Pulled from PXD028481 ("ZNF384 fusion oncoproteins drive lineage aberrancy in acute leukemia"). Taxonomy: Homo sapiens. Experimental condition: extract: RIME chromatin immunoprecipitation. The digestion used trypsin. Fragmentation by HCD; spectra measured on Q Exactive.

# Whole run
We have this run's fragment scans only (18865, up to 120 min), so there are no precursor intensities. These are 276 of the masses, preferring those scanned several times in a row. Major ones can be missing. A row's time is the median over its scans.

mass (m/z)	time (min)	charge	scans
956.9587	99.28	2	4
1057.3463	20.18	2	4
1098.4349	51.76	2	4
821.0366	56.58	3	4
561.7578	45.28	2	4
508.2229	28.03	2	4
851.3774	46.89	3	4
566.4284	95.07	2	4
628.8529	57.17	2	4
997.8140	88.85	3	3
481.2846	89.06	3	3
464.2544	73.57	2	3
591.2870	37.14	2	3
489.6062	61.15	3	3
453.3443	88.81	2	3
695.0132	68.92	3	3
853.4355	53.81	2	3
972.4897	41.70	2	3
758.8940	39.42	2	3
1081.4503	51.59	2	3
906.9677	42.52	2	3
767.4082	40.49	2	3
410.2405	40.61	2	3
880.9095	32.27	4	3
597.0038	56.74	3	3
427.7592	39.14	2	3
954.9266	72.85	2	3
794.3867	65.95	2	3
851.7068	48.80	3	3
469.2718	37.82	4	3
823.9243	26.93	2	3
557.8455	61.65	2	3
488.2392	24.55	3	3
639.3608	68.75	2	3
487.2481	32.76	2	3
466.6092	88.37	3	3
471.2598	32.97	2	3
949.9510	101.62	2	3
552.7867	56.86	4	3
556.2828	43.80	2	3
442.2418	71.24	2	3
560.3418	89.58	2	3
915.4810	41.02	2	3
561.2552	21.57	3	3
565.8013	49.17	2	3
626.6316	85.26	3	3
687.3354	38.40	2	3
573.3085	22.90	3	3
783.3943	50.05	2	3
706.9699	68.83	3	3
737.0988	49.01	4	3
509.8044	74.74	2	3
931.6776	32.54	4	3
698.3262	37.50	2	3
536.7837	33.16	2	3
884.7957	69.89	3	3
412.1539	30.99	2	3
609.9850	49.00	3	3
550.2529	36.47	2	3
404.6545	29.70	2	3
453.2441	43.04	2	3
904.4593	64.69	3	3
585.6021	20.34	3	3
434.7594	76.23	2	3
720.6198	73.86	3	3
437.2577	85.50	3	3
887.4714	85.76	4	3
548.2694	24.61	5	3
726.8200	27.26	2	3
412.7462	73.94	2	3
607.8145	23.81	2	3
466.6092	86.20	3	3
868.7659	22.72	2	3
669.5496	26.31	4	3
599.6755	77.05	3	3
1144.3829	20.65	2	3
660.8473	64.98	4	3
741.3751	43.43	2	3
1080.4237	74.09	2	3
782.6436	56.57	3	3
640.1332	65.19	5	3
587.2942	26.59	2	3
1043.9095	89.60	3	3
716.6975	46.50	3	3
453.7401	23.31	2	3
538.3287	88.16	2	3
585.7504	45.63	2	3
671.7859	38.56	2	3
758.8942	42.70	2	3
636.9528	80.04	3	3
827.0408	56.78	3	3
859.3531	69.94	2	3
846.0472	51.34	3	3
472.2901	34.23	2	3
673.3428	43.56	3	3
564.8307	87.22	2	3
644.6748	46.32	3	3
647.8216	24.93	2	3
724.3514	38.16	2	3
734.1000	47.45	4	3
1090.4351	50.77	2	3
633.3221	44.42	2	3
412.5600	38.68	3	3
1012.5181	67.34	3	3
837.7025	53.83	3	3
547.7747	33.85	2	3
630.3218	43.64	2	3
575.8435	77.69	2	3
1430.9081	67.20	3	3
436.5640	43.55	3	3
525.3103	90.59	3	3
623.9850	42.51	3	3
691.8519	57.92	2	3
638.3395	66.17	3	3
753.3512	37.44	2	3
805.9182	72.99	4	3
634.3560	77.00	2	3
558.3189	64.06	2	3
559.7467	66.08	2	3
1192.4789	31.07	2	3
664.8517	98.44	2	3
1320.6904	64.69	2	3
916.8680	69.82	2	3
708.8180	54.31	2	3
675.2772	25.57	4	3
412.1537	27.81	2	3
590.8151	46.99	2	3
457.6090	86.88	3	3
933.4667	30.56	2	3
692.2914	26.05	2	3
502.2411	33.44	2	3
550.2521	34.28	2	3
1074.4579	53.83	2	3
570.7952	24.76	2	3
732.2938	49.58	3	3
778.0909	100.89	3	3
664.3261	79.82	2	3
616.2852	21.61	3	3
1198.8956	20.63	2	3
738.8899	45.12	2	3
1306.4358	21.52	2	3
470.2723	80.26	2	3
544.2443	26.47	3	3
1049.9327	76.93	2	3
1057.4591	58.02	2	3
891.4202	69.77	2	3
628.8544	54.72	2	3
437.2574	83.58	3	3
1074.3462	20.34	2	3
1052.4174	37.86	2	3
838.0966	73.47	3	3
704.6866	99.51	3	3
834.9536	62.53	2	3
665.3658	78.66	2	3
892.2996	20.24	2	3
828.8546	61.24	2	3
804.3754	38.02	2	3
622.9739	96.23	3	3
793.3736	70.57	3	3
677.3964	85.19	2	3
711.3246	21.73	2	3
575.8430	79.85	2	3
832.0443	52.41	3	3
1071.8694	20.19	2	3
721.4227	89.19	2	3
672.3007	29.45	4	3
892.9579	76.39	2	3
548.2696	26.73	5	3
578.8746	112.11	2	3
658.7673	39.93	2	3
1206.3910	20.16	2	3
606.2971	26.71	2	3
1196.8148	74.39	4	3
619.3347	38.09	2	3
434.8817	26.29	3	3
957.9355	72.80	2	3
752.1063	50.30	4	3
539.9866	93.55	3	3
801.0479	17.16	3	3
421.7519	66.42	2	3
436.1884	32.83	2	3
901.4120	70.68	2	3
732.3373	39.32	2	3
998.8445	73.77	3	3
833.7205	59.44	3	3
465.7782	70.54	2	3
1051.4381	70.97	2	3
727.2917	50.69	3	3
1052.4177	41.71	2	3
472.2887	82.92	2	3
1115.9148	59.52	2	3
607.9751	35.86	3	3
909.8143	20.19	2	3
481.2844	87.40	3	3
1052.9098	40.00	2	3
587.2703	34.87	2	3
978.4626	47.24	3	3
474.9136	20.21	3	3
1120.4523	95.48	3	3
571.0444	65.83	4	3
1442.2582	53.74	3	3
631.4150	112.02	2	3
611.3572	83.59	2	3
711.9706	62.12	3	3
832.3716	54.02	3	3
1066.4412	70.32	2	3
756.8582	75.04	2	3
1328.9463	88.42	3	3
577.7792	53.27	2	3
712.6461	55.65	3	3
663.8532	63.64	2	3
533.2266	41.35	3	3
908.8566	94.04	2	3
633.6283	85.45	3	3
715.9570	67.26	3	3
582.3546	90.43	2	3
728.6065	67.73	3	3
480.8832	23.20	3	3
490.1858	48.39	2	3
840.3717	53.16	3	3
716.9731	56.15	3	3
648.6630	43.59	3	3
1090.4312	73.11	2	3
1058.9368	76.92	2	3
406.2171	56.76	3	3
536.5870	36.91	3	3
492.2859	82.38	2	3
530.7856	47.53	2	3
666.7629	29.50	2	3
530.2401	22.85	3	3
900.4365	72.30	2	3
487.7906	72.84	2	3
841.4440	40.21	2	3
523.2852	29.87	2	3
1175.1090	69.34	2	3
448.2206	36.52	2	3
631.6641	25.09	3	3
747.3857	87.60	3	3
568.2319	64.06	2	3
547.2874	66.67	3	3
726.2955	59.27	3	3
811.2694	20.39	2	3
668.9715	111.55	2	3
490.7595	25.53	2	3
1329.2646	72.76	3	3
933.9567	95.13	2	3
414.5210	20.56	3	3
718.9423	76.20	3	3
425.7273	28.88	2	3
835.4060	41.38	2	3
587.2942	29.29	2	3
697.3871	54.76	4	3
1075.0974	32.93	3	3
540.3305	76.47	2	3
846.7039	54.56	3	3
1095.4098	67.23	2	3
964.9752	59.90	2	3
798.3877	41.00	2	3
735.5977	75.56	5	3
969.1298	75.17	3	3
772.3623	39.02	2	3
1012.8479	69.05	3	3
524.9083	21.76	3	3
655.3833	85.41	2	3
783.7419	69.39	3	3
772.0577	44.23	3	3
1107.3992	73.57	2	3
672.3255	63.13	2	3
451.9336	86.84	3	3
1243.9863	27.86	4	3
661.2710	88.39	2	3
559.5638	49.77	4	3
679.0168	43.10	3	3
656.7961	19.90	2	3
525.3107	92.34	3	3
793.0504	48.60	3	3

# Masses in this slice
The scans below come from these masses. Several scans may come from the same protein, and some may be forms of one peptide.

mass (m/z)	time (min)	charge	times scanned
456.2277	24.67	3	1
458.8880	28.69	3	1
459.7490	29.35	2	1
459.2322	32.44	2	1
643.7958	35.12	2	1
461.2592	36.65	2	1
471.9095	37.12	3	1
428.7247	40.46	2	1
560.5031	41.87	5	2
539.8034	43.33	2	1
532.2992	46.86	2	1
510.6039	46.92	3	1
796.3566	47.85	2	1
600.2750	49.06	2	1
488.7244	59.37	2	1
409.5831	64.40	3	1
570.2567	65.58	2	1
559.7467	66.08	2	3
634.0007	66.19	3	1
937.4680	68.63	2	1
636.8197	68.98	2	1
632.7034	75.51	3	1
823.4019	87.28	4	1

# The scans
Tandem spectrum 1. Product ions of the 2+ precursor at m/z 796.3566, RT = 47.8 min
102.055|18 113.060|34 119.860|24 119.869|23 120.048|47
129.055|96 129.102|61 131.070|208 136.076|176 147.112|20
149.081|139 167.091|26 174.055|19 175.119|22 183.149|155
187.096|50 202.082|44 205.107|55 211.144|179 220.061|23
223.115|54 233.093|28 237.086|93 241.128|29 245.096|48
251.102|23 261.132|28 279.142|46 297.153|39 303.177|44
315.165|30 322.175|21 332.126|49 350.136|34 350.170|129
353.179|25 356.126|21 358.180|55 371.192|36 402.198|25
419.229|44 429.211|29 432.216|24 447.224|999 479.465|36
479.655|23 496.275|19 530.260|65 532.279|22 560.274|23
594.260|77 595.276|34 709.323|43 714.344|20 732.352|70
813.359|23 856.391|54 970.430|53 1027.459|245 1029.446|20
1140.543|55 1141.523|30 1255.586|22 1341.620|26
Peaks accounted for: {"y1+": 175.12, "y2+": 303.18, "y3+": 432.22, "y4+": 595.28, "y5+": 709.32, "y6+": 856.39, "y7+": 970.43, "y8+": 1027.46, "y9+": 1140.54, "y11+": 1341.62, "b2+": 251.10, "b2-H2O+": 233.09, "imm(E)": 102.06, "imm(Y)": 136.08}
Hits:
1. YSSNLGNFNYEQR | 99%
Source protein: Apoptosis inhibitor 5 (API5, Q9BZZ5)

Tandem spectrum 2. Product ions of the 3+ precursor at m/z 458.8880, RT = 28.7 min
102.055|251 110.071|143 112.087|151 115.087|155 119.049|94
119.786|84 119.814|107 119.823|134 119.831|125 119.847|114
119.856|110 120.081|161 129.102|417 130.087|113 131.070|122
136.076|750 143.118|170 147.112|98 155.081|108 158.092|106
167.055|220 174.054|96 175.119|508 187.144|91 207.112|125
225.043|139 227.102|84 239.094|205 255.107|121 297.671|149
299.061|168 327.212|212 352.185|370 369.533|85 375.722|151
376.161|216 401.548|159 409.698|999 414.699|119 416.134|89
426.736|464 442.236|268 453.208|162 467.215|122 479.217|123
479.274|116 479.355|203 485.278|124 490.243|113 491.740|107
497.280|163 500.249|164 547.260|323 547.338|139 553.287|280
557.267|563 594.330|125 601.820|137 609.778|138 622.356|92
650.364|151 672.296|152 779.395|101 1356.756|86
Peaks accounted for: {"y1+": 175.12, "y3+": 490.24, "y4+": 547.26, "y5++": 352.19, "y6++": 409.70, "y7++": 467.22, "y10++": 609.78, "b3+": 327.21, "b4+": 442.24, "b5+": 557.27, "b6+": 672.30, "b7++": 414.70, "b9++": 491.74, "y1-NH3+": 158.09, "y2-NH3+": 376.16, "precursor-NH3+++": 453.21, "imm(R-NH3)": 112.09}
Hits:
1. RGLDDDRGPW[Dioxidation]R | 90%
Source protein: Eukaryotic translation initiation factor 3 subunit A (EIF3A, Q14152)

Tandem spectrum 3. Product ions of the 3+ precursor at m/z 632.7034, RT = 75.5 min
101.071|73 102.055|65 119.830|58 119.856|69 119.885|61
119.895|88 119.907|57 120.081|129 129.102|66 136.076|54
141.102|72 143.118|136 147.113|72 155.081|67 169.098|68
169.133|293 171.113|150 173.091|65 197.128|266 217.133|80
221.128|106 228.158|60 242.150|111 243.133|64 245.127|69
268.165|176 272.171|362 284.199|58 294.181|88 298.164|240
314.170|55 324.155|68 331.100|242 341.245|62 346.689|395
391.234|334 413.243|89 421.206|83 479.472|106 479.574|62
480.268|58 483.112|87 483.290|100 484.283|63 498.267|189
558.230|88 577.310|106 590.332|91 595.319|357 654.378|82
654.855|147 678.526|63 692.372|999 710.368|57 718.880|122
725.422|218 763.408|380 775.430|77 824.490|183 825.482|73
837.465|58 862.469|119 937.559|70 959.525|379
Peaks accounted for: {"y2+": 272.17, "y4+": 498.27, "y5+": 595.32, "y5++": 298.16, "y6+": 692.37, "y6++": 346.69, "y7+": 763.41, "y8+": 862.47, "y9+": 959.53, "y9++": 480.27, "b2+": 171.11, "b3+": 284.20, "b5+": 483.29, "b7+": 725.42, "b8+": 824.49, "b9+": 937.56, "y5-H2O+": 577.31, "a2+": 143.12, "int AP-CO": 141.10, "int AP": 169.10, "int PV-CO": 169.13, "int PV": 197.13, "int LQ": 242.15, "int LE": 243.13, "int PVA": 268.17, "int ALE": 314.17, "int PPE": 324.16, "int PPPE": 421.21, "imm(Q)": 101.07, "imm(E)": 102.06}
Hits:
1. AVLQALEVLPVAPPPEPR | 99%
Source protein: ATPase family AAA domain-containing protein 2 (ATAD2, Q6PL18)

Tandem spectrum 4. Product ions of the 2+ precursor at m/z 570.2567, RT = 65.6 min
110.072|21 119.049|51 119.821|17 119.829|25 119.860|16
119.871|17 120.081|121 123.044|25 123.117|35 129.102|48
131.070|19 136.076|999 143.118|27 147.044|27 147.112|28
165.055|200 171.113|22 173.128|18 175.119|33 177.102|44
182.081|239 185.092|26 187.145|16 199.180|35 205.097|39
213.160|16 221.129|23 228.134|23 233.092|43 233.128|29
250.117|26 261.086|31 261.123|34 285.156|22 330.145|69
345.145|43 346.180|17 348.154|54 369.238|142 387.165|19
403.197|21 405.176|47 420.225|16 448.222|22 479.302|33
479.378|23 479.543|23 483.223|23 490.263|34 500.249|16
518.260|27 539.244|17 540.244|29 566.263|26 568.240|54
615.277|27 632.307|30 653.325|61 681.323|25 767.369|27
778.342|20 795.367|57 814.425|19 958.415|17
Peaks accounted for: {"y1+": 182.08, "y2+": 345.15, "b2+": 261.12, "b3+": 348.15, "b5+": 568.24, "b6+": 681.32, "b7+": 795.37, "b3-H2O+": 330.15, "b7-NH3+": 778.34, "a2+": 233.13, "a5+": 540.24, "a6+": 653.33, "a7+": 767.37, "int GL-CO": 143.12, "int GL": 171.11, "int PS": 185.09, "int LN": 228.13, "int GLN": 285.16, "int PSYG": 405.18, "int YGLN": 448.22, "int PSYGL": 518.26, "int PSYGLN": 632.31, "imm(Y)": 136.08}
Hits:
1. YPSYGLNYY | 98%
Source protein: Kappa-casein (CSN3, P02668, Bos taurus), a common contaminant

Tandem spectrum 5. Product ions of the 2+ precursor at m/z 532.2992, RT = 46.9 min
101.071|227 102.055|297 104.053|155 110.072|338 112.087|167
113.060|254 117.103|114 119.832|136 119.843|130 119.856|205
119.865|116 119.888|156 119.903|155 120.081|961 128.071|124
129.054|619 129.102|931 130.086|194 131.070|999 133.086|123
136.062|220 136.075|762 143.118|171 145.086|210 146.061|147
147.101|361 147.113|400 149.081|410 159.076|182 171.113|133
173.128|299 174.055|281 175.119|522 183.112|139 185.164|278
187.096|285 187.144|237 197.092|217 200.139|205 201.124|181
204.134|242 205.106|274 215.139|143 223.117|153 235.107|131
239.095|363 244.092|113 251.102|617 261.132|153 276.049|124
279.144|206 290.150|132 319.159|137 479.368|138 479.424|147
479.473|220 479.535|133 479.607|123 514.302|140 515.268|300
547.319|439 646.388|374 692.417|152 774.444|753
Peaks accounted for: {"y1+": 175.12, "y2+": 290.15, "b2+": 159.08, "b7+": 774.44, "y4-NH3+": 514.30, "b5-H2O+": 515.27, "imm(Q)": 101.07, "imm(R-NH3)": 112.09, "imm(F)": 120.08}
Hits:
1. TGVFQLKDR | 80%
Source protein: Leucine-rich repeat-containing protein 57 (LRRC57, Q8N9N7), if the peptide is right

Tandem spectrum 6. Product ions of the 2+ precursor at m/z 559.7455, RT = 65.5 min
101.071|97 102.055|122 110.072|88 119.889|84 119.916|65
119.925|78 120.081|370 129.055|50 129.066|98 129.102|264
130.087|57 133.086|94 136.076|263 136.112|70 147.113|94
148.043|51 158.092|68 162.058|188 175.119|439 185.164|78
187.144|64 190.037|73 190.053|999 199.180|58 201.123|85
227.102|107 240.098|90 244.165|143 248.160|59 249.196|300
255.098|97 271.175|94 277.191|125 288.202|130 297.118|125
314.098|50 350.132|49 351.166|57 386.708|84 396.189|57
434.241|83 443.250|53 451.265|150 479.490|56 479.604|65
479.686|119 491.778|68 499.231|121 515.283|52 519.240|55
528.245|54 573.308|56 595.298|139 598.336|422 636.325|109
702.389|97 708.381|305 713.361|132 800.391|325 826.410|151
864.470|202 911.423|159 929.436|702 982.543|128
Peaks accounted for: {"y1+": 175.12, "y2+": 288.20, "y3+": 451.27, "y4+": 598.34, "y5+": 713.36, "y6+": 800.39, "y7+": 929.44, "b1+": 190.05, "y1-NH3+": 158.09, "y2-NH3+": 271.18, "y3-NH3+": 434.24, "y7-H2O+": 911.42, "b2-CH4SO+": 255.10, "a1+": 162.06, "int SDF": 350.13, "imm(E)": 102.06, "imm(F)": 120.08, "imm(Y)": 136.08}
Hits:
1. [Acetyl]-M[Oxidation]ESDFYLR | 99%
Source protein: Protein mago nashi homolog (MAGOH, P61326)

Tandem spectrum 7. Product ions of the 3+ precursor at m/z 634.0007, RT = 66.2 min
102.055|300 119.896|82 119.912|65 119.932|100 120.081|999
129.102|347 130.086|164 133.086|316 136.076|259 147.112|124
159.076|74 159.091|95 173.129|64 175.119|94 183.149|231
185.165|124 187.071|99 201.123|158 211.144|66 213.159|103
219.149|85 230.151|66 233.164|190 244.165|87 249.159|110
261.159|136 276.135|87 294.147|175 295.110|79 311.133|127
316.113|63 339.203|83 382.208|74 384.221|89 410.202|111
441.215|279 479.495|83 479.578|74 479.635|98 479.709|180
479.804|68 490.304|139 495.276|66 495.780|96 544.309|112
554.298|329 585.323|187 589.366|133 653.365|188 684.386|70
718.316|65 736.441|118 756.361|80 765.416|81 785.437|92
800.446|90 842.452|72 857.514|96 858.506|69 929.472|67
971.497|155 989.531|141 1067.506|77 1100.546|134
Peaks accounted for: {"y1+": 147.11, "y2+": 294.15, "y3+": 441.22, "y4+": 554.30, "y5+": 653.37, "y6+": 800.45, "y7+": 929.47, "b5+": 585.32, "b6+": 684.39, "b7+": 785.44, "b8+": 842.45, "b9+": 971.50, "b10+": 1100.55, "y1-H2O+": 129.10, "y1-NH3+": 130.09, "y2-H2O+": 276.14, "y4-CH4SO+": 490.30, "y5-CH4SO+": 589.37, "y6-CH4SO+": 736.44, "b2-NH3+": 211.14, "b7-H2O++": 384.22, "int GEE": 316.11, "imm(E)": 102.06, "imm(F)": 120.08}
Hits:
1. KVLEDVTGEEFVLFM[Oxidation]K | 99%
Source protein: Apoptosis inhibitor 5 (API5, Q9BZZ5)

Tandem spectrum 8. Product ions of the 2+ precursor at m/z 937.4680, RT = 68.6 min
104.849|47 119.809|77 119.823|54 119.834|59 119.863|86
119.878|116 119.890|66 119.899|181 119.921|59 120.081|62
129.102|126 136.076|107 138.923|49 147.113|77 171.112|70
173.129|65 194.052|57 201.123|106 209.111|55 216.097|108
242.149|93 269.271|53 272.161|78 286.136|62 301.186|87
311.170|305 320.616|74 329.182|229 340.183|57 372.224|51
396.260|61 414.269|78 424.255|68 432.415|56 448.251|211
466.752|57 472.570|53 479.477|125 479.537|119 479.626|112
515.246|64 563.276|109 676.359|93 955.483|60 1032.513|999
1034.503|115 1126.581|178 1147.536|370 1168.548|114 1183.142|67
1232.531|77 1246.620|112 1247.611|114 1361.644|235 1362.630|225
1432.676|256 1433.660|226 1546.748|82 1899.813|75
Peaks accounted for: {"y4+": 448.25, "y5+": 563.28, "y6+": 676.36, "y9+": 1032.51, "y10+": 1147.54, "y11+": 1246.62, "y12+": 1361.64, "y13+": 1432.68, "b2+": 171.11, "b3+": 242.15, "b4+": 329.18, "b4-H2O+": 311.17, "b5-H2O+": 424.26, "a4+": 301.19, "int SL-CO": 173.13, "int SL": 201.12, "int GAS": 216.10, "int ASL": 272.16}
Hits:
1. IGASLADVDPMQLDSSVR | 99%
Source protein: ATPase family AAA domain-containing protein 2 (ATAD2, Q6PL18)

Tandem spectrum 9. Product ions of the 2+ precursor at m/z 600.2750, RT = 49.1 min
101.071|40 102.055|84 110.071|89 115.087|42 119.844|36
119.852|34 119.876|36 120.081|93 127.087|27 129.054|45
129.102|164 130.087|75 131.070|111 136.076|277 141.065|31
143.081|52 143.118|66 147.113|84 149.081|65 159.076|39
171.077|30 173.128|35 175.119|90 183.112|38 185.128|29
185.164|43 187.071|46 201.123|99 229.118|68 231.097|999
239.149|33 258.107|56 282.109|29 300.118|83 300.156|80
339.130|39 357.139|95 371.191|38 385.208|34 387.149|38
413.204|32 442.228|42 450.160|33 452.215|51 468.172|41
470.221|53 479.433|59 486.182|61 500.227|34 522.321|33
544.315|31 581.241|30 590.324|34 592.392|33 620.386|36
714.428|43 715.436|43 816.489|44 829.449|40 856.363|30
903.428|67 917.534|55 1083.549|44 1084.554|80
Peaks accounted for: {"y2+": 231.10, "b2+": 229.12, "b3+": 300.16, "b4+": 371.19, "b5+": 500.23, "b9+": 856.36, "a2+": 201.12, "int DAA": 258.11, "int PSD-H2O": 282.11, "int PSD": 300.12, "int GPSD": 357.14, "int DAAE": 387.15, "int PSDI": 413.20, "imm(E)": 102.06}
Hits:
1. IDAAEGPSDIPD | 99%
Source protein: Cyclin-dependent kinase inhibitor 2A (CDKN2A, P42771)

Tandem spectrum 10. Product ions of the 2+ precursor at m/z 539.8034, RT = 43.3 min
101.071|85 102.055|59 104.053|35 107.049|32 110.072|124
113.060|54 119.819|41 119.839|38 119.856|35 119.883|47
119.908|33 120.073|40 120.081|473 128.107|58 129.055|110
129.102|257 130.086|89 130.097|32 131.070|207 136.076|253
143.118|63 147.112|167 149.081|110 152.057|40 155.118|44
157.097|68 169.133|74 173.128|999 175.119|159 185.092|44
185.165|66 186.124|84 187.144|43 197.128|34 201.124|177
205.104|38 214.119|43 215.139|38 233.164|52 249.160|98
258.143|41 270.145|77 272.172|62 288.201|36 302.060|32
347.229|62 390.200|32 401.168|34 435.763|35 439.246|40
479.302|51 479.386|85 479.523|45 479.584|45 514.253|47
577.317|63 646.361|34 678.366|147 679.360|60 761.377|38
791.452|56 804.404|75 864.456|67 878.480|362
Peaks accounted for: {"y1+": 147.11, "y3+": 347.23, "y5+": 577.32, "y6+": 678.37, "y7+": 791.45, "y8+": 878.48, "b2+": 201.12, "y1-H2O+": 129.10, "y1-NH3+": 130.09, "b3-H2O+": 270.15, "a2+": 173.13, "imm(E)": 102.06}
Hits:
1. SISITTESLK | 99%
Source protein: Apoptotic chromatin condensation inducer in the nucleus (ACIN1, Q9UKV3)

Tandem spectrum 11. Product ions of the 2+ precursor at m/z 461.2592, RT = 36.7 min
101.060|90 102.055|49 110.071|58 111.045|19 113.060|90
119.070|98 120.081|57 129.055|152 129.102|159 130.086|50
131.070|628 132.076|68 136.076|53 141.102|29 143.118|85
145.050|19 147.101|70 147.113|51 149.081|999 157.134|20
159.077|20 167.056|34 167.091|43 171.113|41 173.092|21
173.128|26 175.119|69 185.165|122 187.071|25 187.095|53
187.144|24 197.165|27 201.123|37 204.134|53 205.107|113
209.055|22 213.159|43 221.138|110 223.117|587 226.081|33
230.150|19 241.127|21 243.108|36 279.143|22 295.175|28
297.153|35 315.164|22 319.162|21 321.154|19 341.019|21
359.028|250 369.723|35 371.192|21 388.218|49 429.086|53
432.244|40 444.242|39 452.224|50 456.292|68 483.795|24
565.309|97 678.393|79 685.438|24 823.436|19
Peaks accounted for: {"y1+": 147.11, "y4+": 452.22, "y5+": 565.31, "y6+": 678.39, "y1-H2O+": 129.10, "y1-NH3+": 130.09, "y2-CH4SO+": 230.15, "y4-CH4SO+": 388.22}
Hits:
1. KDLISAM[Oxidation]K | 90%
Source protein: Protein Jade-3 (JADE3, Q92613)

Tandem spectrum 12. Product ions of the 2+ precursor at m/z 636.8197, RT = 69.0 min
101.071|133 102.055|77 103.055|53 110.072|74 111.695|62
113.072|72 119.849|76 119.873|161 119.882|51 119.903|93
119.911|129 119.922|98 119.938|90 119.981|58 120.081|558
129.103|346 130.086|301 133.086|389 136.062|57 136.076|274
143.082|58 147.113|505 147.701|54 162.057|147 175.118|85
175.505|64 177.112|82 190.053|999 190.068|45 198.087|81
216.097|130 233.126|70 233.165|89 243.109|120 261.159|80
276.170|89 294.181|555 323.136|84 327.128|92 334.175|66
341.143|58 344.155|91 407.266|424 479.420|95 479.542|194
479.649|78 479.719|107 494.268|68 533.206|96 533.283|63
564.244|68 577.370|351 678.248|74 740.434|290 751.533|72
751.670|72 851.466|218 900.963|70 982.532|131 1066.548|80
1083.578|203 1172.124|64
Peaks accounted for: {"y1+": 147.11, "y2+": 294.18, "y3+": 407.27, "y5+": 577.37, "y6+": 740.43, "y8+": 982.53, "y9+": 1083.58, "b1+": 190.05, "b4+": 533.21, "y1-H2O+": 129.10, "y1-NH3+": 130.09, "y2-H2O+": 276.17, "y7-NH3+": 851.47, "y9-NH3+": 1066.55, "b3-CH4SO+": 341.14, "b5-H2O+": 678.25, "a1+": 162.06, "int TN-H2O": 198.09, "int TN": 216.10, "int LF-CO": 233.17, "int NQ": 243.11, "int LF": 261.16, "int YGI": 334.18, "int TNQ": 344.16, "imm(Q)": 101.07, "imm(F)": 120.08, "imm(Y)": 136.08}
Hits:
1. [Acetyl]-M[Oxidation]TNQYGILFK | 99%
Source protein: Superkiller complex protein 8 (SKIC8, Q9GZS3)

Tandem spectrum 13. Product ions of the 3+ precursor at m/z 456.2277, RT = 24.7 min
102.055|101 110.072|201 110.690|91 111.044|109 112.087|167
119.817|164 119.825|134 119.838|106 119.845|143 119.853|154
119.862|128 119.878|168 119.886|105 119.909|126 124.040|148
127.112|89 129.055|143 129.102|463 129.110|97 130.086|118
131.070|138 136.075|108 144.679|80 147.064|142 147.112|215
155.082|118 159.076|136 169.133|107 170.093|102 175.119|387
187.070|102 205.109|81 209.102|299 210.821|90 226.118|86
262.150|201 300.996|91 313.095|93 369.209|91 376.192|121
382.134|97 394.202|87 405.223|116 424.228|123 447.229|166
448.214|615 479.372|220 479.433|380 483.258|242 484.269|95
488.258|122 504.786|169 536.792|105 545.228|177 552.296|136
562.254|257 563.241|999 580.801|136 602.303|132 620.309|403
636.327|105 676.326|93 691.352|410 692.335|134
Peaks accounted for: {"y1+": 175.12, "y4+": 448.21, "y5+": 563.24, "y6+": 676.33, "b2+": 209.10, "b4+": 405.22, "b6+": 620.31, "b7+": 691.35, "y5-H2O+": 545.23, "b5-H2O+": 488.26, "b6-H2O+": 602.30, "int PVTNA": 483.26, "imm(E)": 102.06, "imm(H)": 110.07, "imm(R-NH3)": 112.09}
Hits:
1. AHPVTNAIDGSER | 99%
Source protein: Laminin subunit alpha-3 (LAMA3, Q16787)

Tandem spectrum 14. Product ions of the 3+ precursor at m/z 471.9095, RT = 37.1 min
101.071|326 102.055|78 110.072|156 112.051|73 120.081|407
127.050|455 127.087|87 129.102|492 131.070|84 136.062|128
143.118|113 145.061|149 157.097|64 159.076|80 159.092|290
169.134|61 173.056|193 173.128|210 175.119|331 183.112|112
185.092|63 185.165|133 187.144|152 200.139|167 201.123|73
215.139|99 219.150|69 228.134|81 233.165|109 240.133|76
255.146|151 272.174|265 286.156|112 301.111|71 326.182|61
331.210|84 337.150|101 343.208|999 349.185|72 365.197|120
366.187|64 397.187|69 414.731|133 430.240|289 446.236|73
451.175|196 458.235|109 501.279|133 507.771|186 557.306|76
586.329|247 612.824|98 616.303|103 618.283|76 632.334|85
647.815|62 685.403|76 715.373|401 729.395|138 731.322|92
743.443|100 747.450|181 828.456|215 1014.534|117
Peaks accounted for: {"y1+": 175.12, "y2+": 272.17, "y3+": 343.21, "y4+": 430.24, "y5+": 501.28, "y8+": 828.46, "y8++": 414.73, "y2-NH3+": 255.15, "y3-NH3+": 326.18, "y7-NH3++": 349.19, "int AAP": 240.13}
Hits:
1. M[Oxidation]AAAAPGNGRASAPR | 35%
2. AKKAMDFYDPAR as its M+1 isotope | 10%
More than one peptide fits the precursor and some of the fragments.
Source protein: Putative divalent cation/proton antiporter TMEM165 (TMEM165, Q9HC07), if the peptide is right

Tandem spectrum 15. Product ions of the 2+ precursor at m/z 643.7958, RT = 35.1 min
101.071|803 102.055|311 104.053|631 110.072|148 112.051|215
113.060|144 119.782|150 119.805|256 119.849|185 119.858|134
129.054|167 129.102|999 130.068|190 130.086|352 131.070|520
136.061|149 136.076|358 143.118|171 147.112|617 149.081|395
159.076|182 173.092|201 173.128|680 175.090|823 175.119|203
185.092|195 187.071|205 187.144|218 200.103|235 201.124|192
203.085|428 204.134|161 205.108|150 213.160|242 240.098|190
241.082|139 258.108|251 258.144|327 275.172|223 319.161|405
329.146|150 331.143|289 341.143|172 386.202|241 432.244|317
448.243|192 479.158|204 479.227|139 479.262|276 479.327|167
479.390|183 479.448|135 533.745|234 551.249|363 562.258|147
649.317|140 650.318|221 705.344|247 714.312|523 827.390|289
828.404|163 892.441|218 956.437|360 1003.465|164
Peaks accounted for: {"y1+": 147.11, "y2+": 275.17, "y4+": 551.25, "y5+": 714.31, "y6+": 827.39, "y7+": 956.44, "b2+": 203.09, "b3+": 331.14, "y1-H2O+": 129.10, "y1-NH3+": 130.09, "y2-NH3+": 258.14, "y3-H2O+": 386.20, "y5-CH4SO+": 650.32, "y7-CH4SO+": 892.44, "y8-H2O++": 533.75, "a2+": 175.09, "int AQE": 329.15, "imm(Q)": 101.07, "imm(E)": 102.06, "imm(M)": 104.05, "imm(Y)": 136.08}
Hits:
1. MAQELYM[Oxidation]EQK | 90%
Source protein: Eukaryotic translation initiation factor 3 subunit B (EIF3B, P55884)

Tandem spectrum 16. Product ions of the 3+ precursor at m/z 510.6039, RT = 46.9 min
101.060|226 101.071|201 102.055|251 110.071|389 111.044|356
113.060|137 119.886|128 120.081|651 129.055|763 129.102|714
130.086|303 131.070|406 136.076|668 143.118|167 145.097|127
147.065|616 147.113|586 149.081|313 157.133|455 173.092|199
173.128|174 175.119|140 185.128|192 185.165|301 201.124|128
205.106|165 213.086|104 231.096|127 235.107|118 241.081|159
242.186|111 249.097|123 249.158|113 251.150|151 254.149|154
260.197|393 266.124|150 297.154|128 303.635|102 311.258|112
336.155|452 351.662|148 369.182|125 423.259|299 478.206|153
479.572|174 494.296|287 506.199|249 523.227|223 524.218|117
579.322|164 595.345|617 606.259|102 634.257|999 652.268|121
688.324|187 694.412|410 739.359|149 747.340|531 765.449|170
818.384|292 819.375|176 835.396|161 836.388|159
Peaks accounted for: {"y1+": 147.11, "y2+": 260.20, "y3+": 423.26, "y4+": 494.30, "y5+": 595.35, "y6+": 694.41, "y7+": 765.45, "b5+": 652.27, "b7+": 836.39, "y1-H2O+": 129.10, "y1-NH3+": 130.09, "y2-H2O+": 242.19, "b2-H2O+": 241.08, "b4-H2O+": 506.20, "b5-H2O+": 634.26, "b6-H2O+": 747.34, "b7-H2O+": 818.38, "a1+": 102.06, "a2+": 231.10, "int TA-CO": 145.10, "int LA-CO": 157.13, "int TA": 173.09, "int VT-CO": 173.13, "int LA": 185.13, "int VT": 201.12, "int AY": 235.11, "int QH": 266.12, "int TAY": 336.16, "int EQHQ": 523.23, "imm(Q)": 101.07, "imm(H)": 110.07, "imm(Y)": 136.08}
Hits:
1. EEQHQLAVTAYLK | 99%
Source protein: Eukaryotic translation initiation factor 3 subunit A (EIF3A, Q14152)

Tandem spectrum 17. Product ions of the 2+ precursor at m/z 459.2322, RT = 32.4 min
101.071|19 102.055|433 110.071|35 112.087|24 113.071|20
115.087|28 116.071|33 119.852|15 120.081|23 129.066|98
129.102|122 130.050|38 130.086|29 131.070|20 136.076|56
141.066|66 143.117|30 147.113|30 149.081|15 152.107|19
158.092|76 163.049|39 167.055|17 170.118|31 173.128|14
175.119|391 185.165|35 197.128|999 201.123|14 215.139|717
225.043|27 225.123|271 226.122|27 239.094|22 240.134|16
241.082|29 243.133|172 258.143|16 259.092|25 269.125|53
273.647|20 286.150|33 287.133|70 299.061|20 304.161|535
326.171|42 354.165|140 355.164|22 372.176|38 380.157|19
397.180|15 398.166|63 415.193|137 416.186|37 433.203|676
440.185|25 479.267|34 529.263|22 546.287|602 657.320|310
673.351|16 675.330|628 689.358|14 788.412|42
Peaks accounted for: {"y1+": 175.12, "y2+": 304.16, "y3+": 433.20, "y4+": 546.29, "y4++": 273.65, "y5+": 675.33, "y6+": 788.41, "b2+": 243.13, "b3+": 372.18, "y1-NH3+": 158.09, "y2-H2O+": 286.15, "y2-NH3+": 287.13, "y3-H2O+": 415.19, "y4-NH3+": 529.26, "y5-H2O+": 657.32, "b2-H2O+": 225.12, "b3-H2O+": 354.17, "a1+": 102.06, "a2+": 215.14, "int EE-H2O": 241.08, "int EE": 259.09, "imm(R-NH3)": 112.09}
Hits:
1. ELEIEER | 99%
Source protein: Eukaryotic translation initiation factor 3 subunit A (EIF3A, Q14152)

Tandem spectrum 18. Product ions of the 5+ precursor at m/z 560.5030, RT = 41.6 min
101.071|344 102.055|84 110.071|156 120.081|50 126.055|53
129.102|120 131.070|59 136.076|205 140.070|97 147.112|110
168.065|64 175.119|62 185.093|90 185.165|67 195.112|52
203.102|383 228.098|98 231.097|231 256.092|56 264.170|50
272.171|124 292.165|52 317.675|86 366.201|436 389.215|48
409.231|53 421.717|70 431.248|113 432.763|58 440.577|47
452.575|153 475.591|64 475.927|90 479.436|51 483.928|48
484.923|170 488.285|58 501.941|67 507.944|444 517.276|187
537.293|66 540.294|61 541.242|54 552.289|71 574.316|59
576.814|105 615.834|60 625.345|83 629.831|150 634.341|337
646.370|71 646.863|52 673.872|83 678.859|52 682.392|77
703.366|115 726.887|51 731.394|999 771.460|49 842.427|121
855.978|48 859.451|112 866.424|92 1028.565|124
Peaks accounted for: {"y1+": 175.12, "y2+": 272.17, "y3+": 409.23, "y4+": 537.29, "y5+": 634.34, "y5++": 317.68, "y6+": 731.39, "y6++": 366.20, "y7+": 859.45, "y10++": 576.81, "y11++": 625.35, "y12++": 673.87, "y24^5": 540.29, "b2+": 231.10, "b11++": 629.83, "b12+++": 452.58, "b13++": 726.89, "b13+++": 484.92, "b14+++": 517.28, "y7-NH3+": 842.43, "y7-NH3++": 421.72, "a2+": 203.10, "int PP": 195.11, "int PPP": 292.17, "int PPPP": 389.22, "int PPPPV": 488.29, "imm(Q)": 101.07, "imm(E)": 102.06, "imm(H)": 110.07}
Hits:
1. TEEQGIPRPLHPPPPPPVQPPQHPR | 99%
Source protein: Apoptotic chromatin condensation inducer in the nucleus (ACIN1, Q9UKV3)

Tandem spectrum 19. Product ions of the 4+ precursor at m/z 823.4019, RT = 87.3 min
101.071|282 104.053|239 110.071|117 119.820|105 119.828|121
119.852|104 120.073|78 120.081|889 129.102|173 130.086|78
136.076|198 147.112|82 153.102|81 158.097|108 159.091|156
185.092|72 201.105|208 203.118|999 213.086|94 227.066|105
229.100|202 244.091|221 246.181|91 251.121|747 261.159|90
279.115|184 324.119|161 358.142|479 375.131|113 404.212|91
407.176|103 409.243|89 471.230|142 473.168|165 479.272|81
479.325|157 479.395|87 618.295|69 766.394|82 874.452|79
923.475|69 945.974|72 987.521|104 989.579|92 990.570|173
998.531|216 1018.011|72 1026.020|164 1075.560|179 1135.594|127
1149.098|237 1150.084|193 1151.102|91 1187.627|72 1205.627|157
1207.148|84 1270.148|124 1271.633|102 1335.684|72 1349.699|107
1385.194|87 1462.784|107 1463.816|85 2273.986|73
Peaks accounted for: {"y1+": 147.11, "y2+": 246.18, "y3+": 409.24, "y8+": 998.53, "y9+": 1135.59, "y11+": 1349.70, "y12+": 1462.78, "y17++": 1026.02, "y18++": 1075.56, "y19++": 1149.10, "y19+++": 766.39, "y23++": 1385.19, "b2+": 279.12, "b3+": 407.18, "y1-H2O+": 129.10, "y1-NH3+": 130.09, "a2+": 251.12, "int MQD": 375.13, "imm(Q)": 101.07, "imm(M)": 104.05, "imm(H)": 110.07, "imm(F)": 120.08, "imm(Y)": 136.08}
Hits:
1. FMQDPM[Oxidation]EVFVDDETKLTLHGLQQYYVK | 99%
Source protein: ATP-dependent RNA helicase DDX39A (DDX39A, O00148)

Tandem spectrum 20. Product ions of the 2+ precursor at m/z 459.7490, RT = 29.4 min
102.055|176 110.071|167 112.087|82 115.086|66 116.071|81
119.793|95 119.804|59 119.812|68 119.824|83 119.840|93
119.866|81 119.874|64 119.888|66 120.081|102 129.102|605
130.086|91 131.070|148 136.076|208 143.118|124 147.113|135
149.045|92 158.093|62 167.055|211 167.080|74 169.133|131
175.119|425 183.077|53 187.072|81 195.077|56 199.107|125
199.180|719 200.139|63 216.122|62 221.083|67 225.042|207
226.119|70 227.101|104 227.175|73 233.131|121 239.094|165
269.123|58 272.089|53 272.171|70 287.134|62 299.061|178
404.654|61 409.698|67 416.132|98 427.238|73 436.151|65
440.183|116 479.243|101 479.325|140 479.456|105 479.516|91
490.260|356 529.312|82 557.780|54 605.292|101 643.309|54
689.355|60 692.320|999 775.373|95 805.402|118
Peaks accounted for: {"y1+": 175.12, "y4+": 490.26, "y5+": 605.29, "y6+": 692.32, "y7+": 805.40, "b2+": 227.18, "y1-NH3+": 158.09, "y2-NH3+": 287.13, "a2+": 199.18, "imm(E)": 102.06, "imm(R-NH3)": 112.09}
Hits:
1. LISDSVER | 99%
Source protein: Zinc finger CCCH domain-containing protein 13 (ZC3H13, Q5T200)

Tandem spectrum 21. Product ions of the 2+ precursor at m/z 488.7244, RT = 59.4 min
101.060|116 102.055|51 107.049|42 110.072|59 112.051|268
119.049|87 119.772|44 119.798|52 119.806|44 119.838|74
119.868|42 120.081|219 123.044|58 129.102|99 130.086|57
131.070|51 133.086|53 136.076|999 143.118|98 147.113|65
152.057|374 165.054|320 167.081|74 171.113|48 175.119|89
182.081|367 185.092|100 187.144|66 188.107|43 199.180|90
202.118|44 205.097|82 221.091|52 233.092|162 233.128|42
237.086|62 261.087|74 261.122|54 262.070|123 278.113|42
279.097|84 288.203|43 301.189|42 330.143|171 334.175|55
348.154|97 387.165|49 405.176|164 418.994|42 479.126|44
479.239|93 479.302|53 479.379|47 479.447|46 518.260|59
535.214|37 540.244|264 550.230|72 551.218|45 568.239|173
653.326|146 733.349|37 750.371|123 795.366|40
Compared with scan 4, the neutral mass is about 163.06 Da lighter. Shared peaks include scan 4's b2+, b3+, b5+, b7+ and y1+.
Peaks accounted for: {"y1+": 182.08, "b2+": 261.12, "b3+": 348.15, "b5+": 568.24, "b7+": 795.37, "y2-H2O+": 278.11, "y2-NH3+": 279.10, "b3-H2O+": 330.14, "b5-H2O+": 550.23, "a2+": 233.13, "a5+": 540.24, "int YGL": 334.18, "int PSYG": 405.18, "int PSYGL": 518.26, "imm(Y)": 136.08}
Hits:
1. YPSYGLNY | 90%
Source protein: Kappa-casein (CSN3, P02668, Bos taurus), a common contaminant

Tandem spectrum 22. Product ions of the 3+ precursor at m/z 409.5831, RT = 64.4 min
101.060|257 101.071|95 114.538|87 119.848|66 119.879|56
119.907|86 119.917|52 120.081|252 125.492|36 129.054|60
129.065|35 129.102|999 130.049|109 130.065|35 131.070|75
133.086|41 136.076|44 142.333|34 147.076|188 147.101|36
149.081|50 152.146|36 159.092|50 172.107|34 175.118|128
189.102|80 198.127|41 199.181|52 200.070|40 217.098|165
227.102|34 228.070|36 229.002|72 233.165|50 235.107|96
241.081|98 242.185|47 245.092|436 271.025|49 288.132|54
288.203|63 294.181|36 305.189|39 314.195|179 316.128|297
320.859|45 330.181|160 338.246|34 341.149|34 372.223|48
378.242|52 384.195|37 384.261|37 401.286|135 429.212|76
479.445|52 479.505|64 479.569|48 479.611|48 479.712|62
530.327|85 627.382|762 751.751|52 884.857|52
Peaks accounted for: {"y1+": 175.12, "y2+": 288.20, "y3+": 401.29, "y4+": 530.33, "y5+": 627.38, "y5++": 314.20, "b2+": 242.19, "y3-NH3+": 384.26, "y5-H2O++": 305.19, "imm(W)": 159.09}
Hits:
1. KLWTAPELLR | 90%
Source protein: Atrial natriuretic peptide receptor 1 (NPR1, P16066)

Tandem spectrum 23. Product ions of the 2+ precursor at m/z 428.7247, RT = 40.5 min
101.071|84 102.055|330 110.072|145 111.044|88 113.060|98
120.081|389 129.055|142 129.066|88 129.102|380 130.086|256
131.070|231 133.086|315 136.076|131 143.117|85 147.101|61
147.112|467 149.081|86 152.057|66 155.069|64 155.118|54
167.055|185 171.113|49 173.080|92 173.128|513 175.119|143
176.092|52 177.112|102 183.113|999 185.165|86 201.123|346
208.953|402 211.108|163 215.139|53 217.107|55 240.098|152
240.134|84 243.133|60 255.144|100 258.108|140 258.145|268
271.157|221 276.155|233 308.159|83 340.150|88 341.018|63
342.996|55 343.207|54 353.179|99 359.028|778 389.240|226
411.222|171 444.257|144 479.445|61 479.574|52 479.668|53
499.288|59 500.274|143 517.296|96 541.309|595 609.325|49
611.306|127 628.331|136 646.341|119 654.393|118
Peaks accounted for: {"y1+": 147.11, "y2+": 276.16, "y3+": 389.24, "y4+": 517.30, "y5+": 646.34, "b2+": 211.11, "b3+": 340.15, "y1-H2O+": 129.10, "y1-NH3+": 130.09, "y2-H2O+": 258.15, "y4-H2O+": 499.29, "y4-NH3+": 500.27, "y5-H2O+": 628.33, "a2+": 183.11, "imm(Q)": 101.07, "imm(E)": 102.06}
Hits:
1. [Gln->pyro-Glu]-QVEQLEK | 99%
Source protein: Eukaryotic translation initiation factor 3 subunit A (EIF3A, Q14152)
Another precursor seems to contribute: SILPTAPR [z=2] - y1+ 175.12, b2+ 201.12, y3+ 343.21, y4+ 444.26, y5+ 541.31, y6+ 654.39

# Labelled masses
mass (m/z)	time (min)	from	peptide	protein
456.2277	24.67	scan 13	AHPVTNAIDGSER	LAMA3
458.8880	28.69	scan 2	RGLDDDRGPW[Dioxidation]R	EIF3A
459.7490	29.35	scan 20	LISDSVER	ZC3H13
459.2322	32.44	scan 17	ELEIEER	EIF3A
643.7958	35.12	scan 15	MAQELYM[Oxidation]EQK	EIF3B
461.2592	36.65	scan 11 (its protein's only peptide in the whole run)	KDLISAM[Oxidation]K	JADE3 (rests on one peptide)
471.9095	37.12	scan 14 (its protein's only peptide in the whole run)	M[Oxidation]AAAAPGNGRASAPR (only a guess)	TMEM165, if the peptide is right (rests on one peptide)
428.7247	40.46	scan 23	[Gln->pyro-Glu]-QVEQLEK	EIF3A
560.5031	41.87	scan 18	TEEQGIPRPLHPPPPPPVQPPQHPR	ACIN1
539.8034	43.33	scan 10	SISITTESLK	ACIN1
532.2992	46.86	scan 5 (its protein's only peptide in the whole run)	TGVFQLKDR (uncertain)	LRRC57, if the peptide is right (rests on one peptide)
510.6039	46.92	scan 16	EEQHQLAVTAYLK	EIF3A
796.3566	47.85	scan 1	YSSNLGNFNYEQR	API5
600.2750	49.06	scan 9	IDAAEGPSDIPD	CDKN2A
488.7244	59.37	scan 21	YPSYGLNY	CSN3 of Bos taurus, a contaminant
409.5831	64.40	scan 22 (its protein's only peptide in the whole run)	KLWTAPELLR	NPR1 (rests on one peptide)
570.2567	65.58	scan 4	YPSYGLNYY	CSN3 of Bos taurus, a contaminant
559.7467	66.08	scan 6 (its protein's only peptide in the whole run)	[Acetyl]-M[Oxidation]ESDFYLR	MAGOH (rests on one peptide)
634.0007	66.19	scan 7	KVLEDVTGEEFVLFM[Oxidation]K	API5
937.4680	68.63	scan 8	IGASLADVDPMQLDSSVR	ATAD2
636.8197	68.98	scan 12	[Acetyl]-M[Oxidation]TNQYGILFK	SKIC8
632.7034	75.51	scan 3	AVLQALEVLPVAPPPEPR	ATAD2
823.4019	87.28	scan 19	FMQDPM[Oxidation]EVFVDDETKLTLHGLQQYYVK	DDX39A

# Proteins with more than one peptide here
- Scans 1 and 7: 2 peptides of Apoptosis inhibitor 5 (API5, Q9BZZ5). These scans cover residues 181-196 and 488-500 of its 524 residues.
- Scans 2, 16, 17 and 23: 4 peptides of Eukaryotic translation initiation factor 3 subunit A (EIF3A, Q14152). These scans cover residues 547-559, 673-679, 862-868 and 1111-1121 of its 1382 residues.
- Scans 3 and 8: 2 peptides of ATPase family AAA domain-containing protein 2 (ATAD2, Q6PL18). These scans cover residues 407-424 and 951-968 of its 1390 residues.
- Scans 4 and 21: 2 peptides of Kappa-casein (CSN3, P02668, Bos taurus), a common contaminant. These scans cover residues 56-64 of its 190 residues.
- Scans 10 and 18: 2 peptides of Apoptotic chromatin condensation inducer in the nucleus (ACIN1, Q9UKV3). These scans cover residues 863-872 and 1108-1132 of its 1341 residues.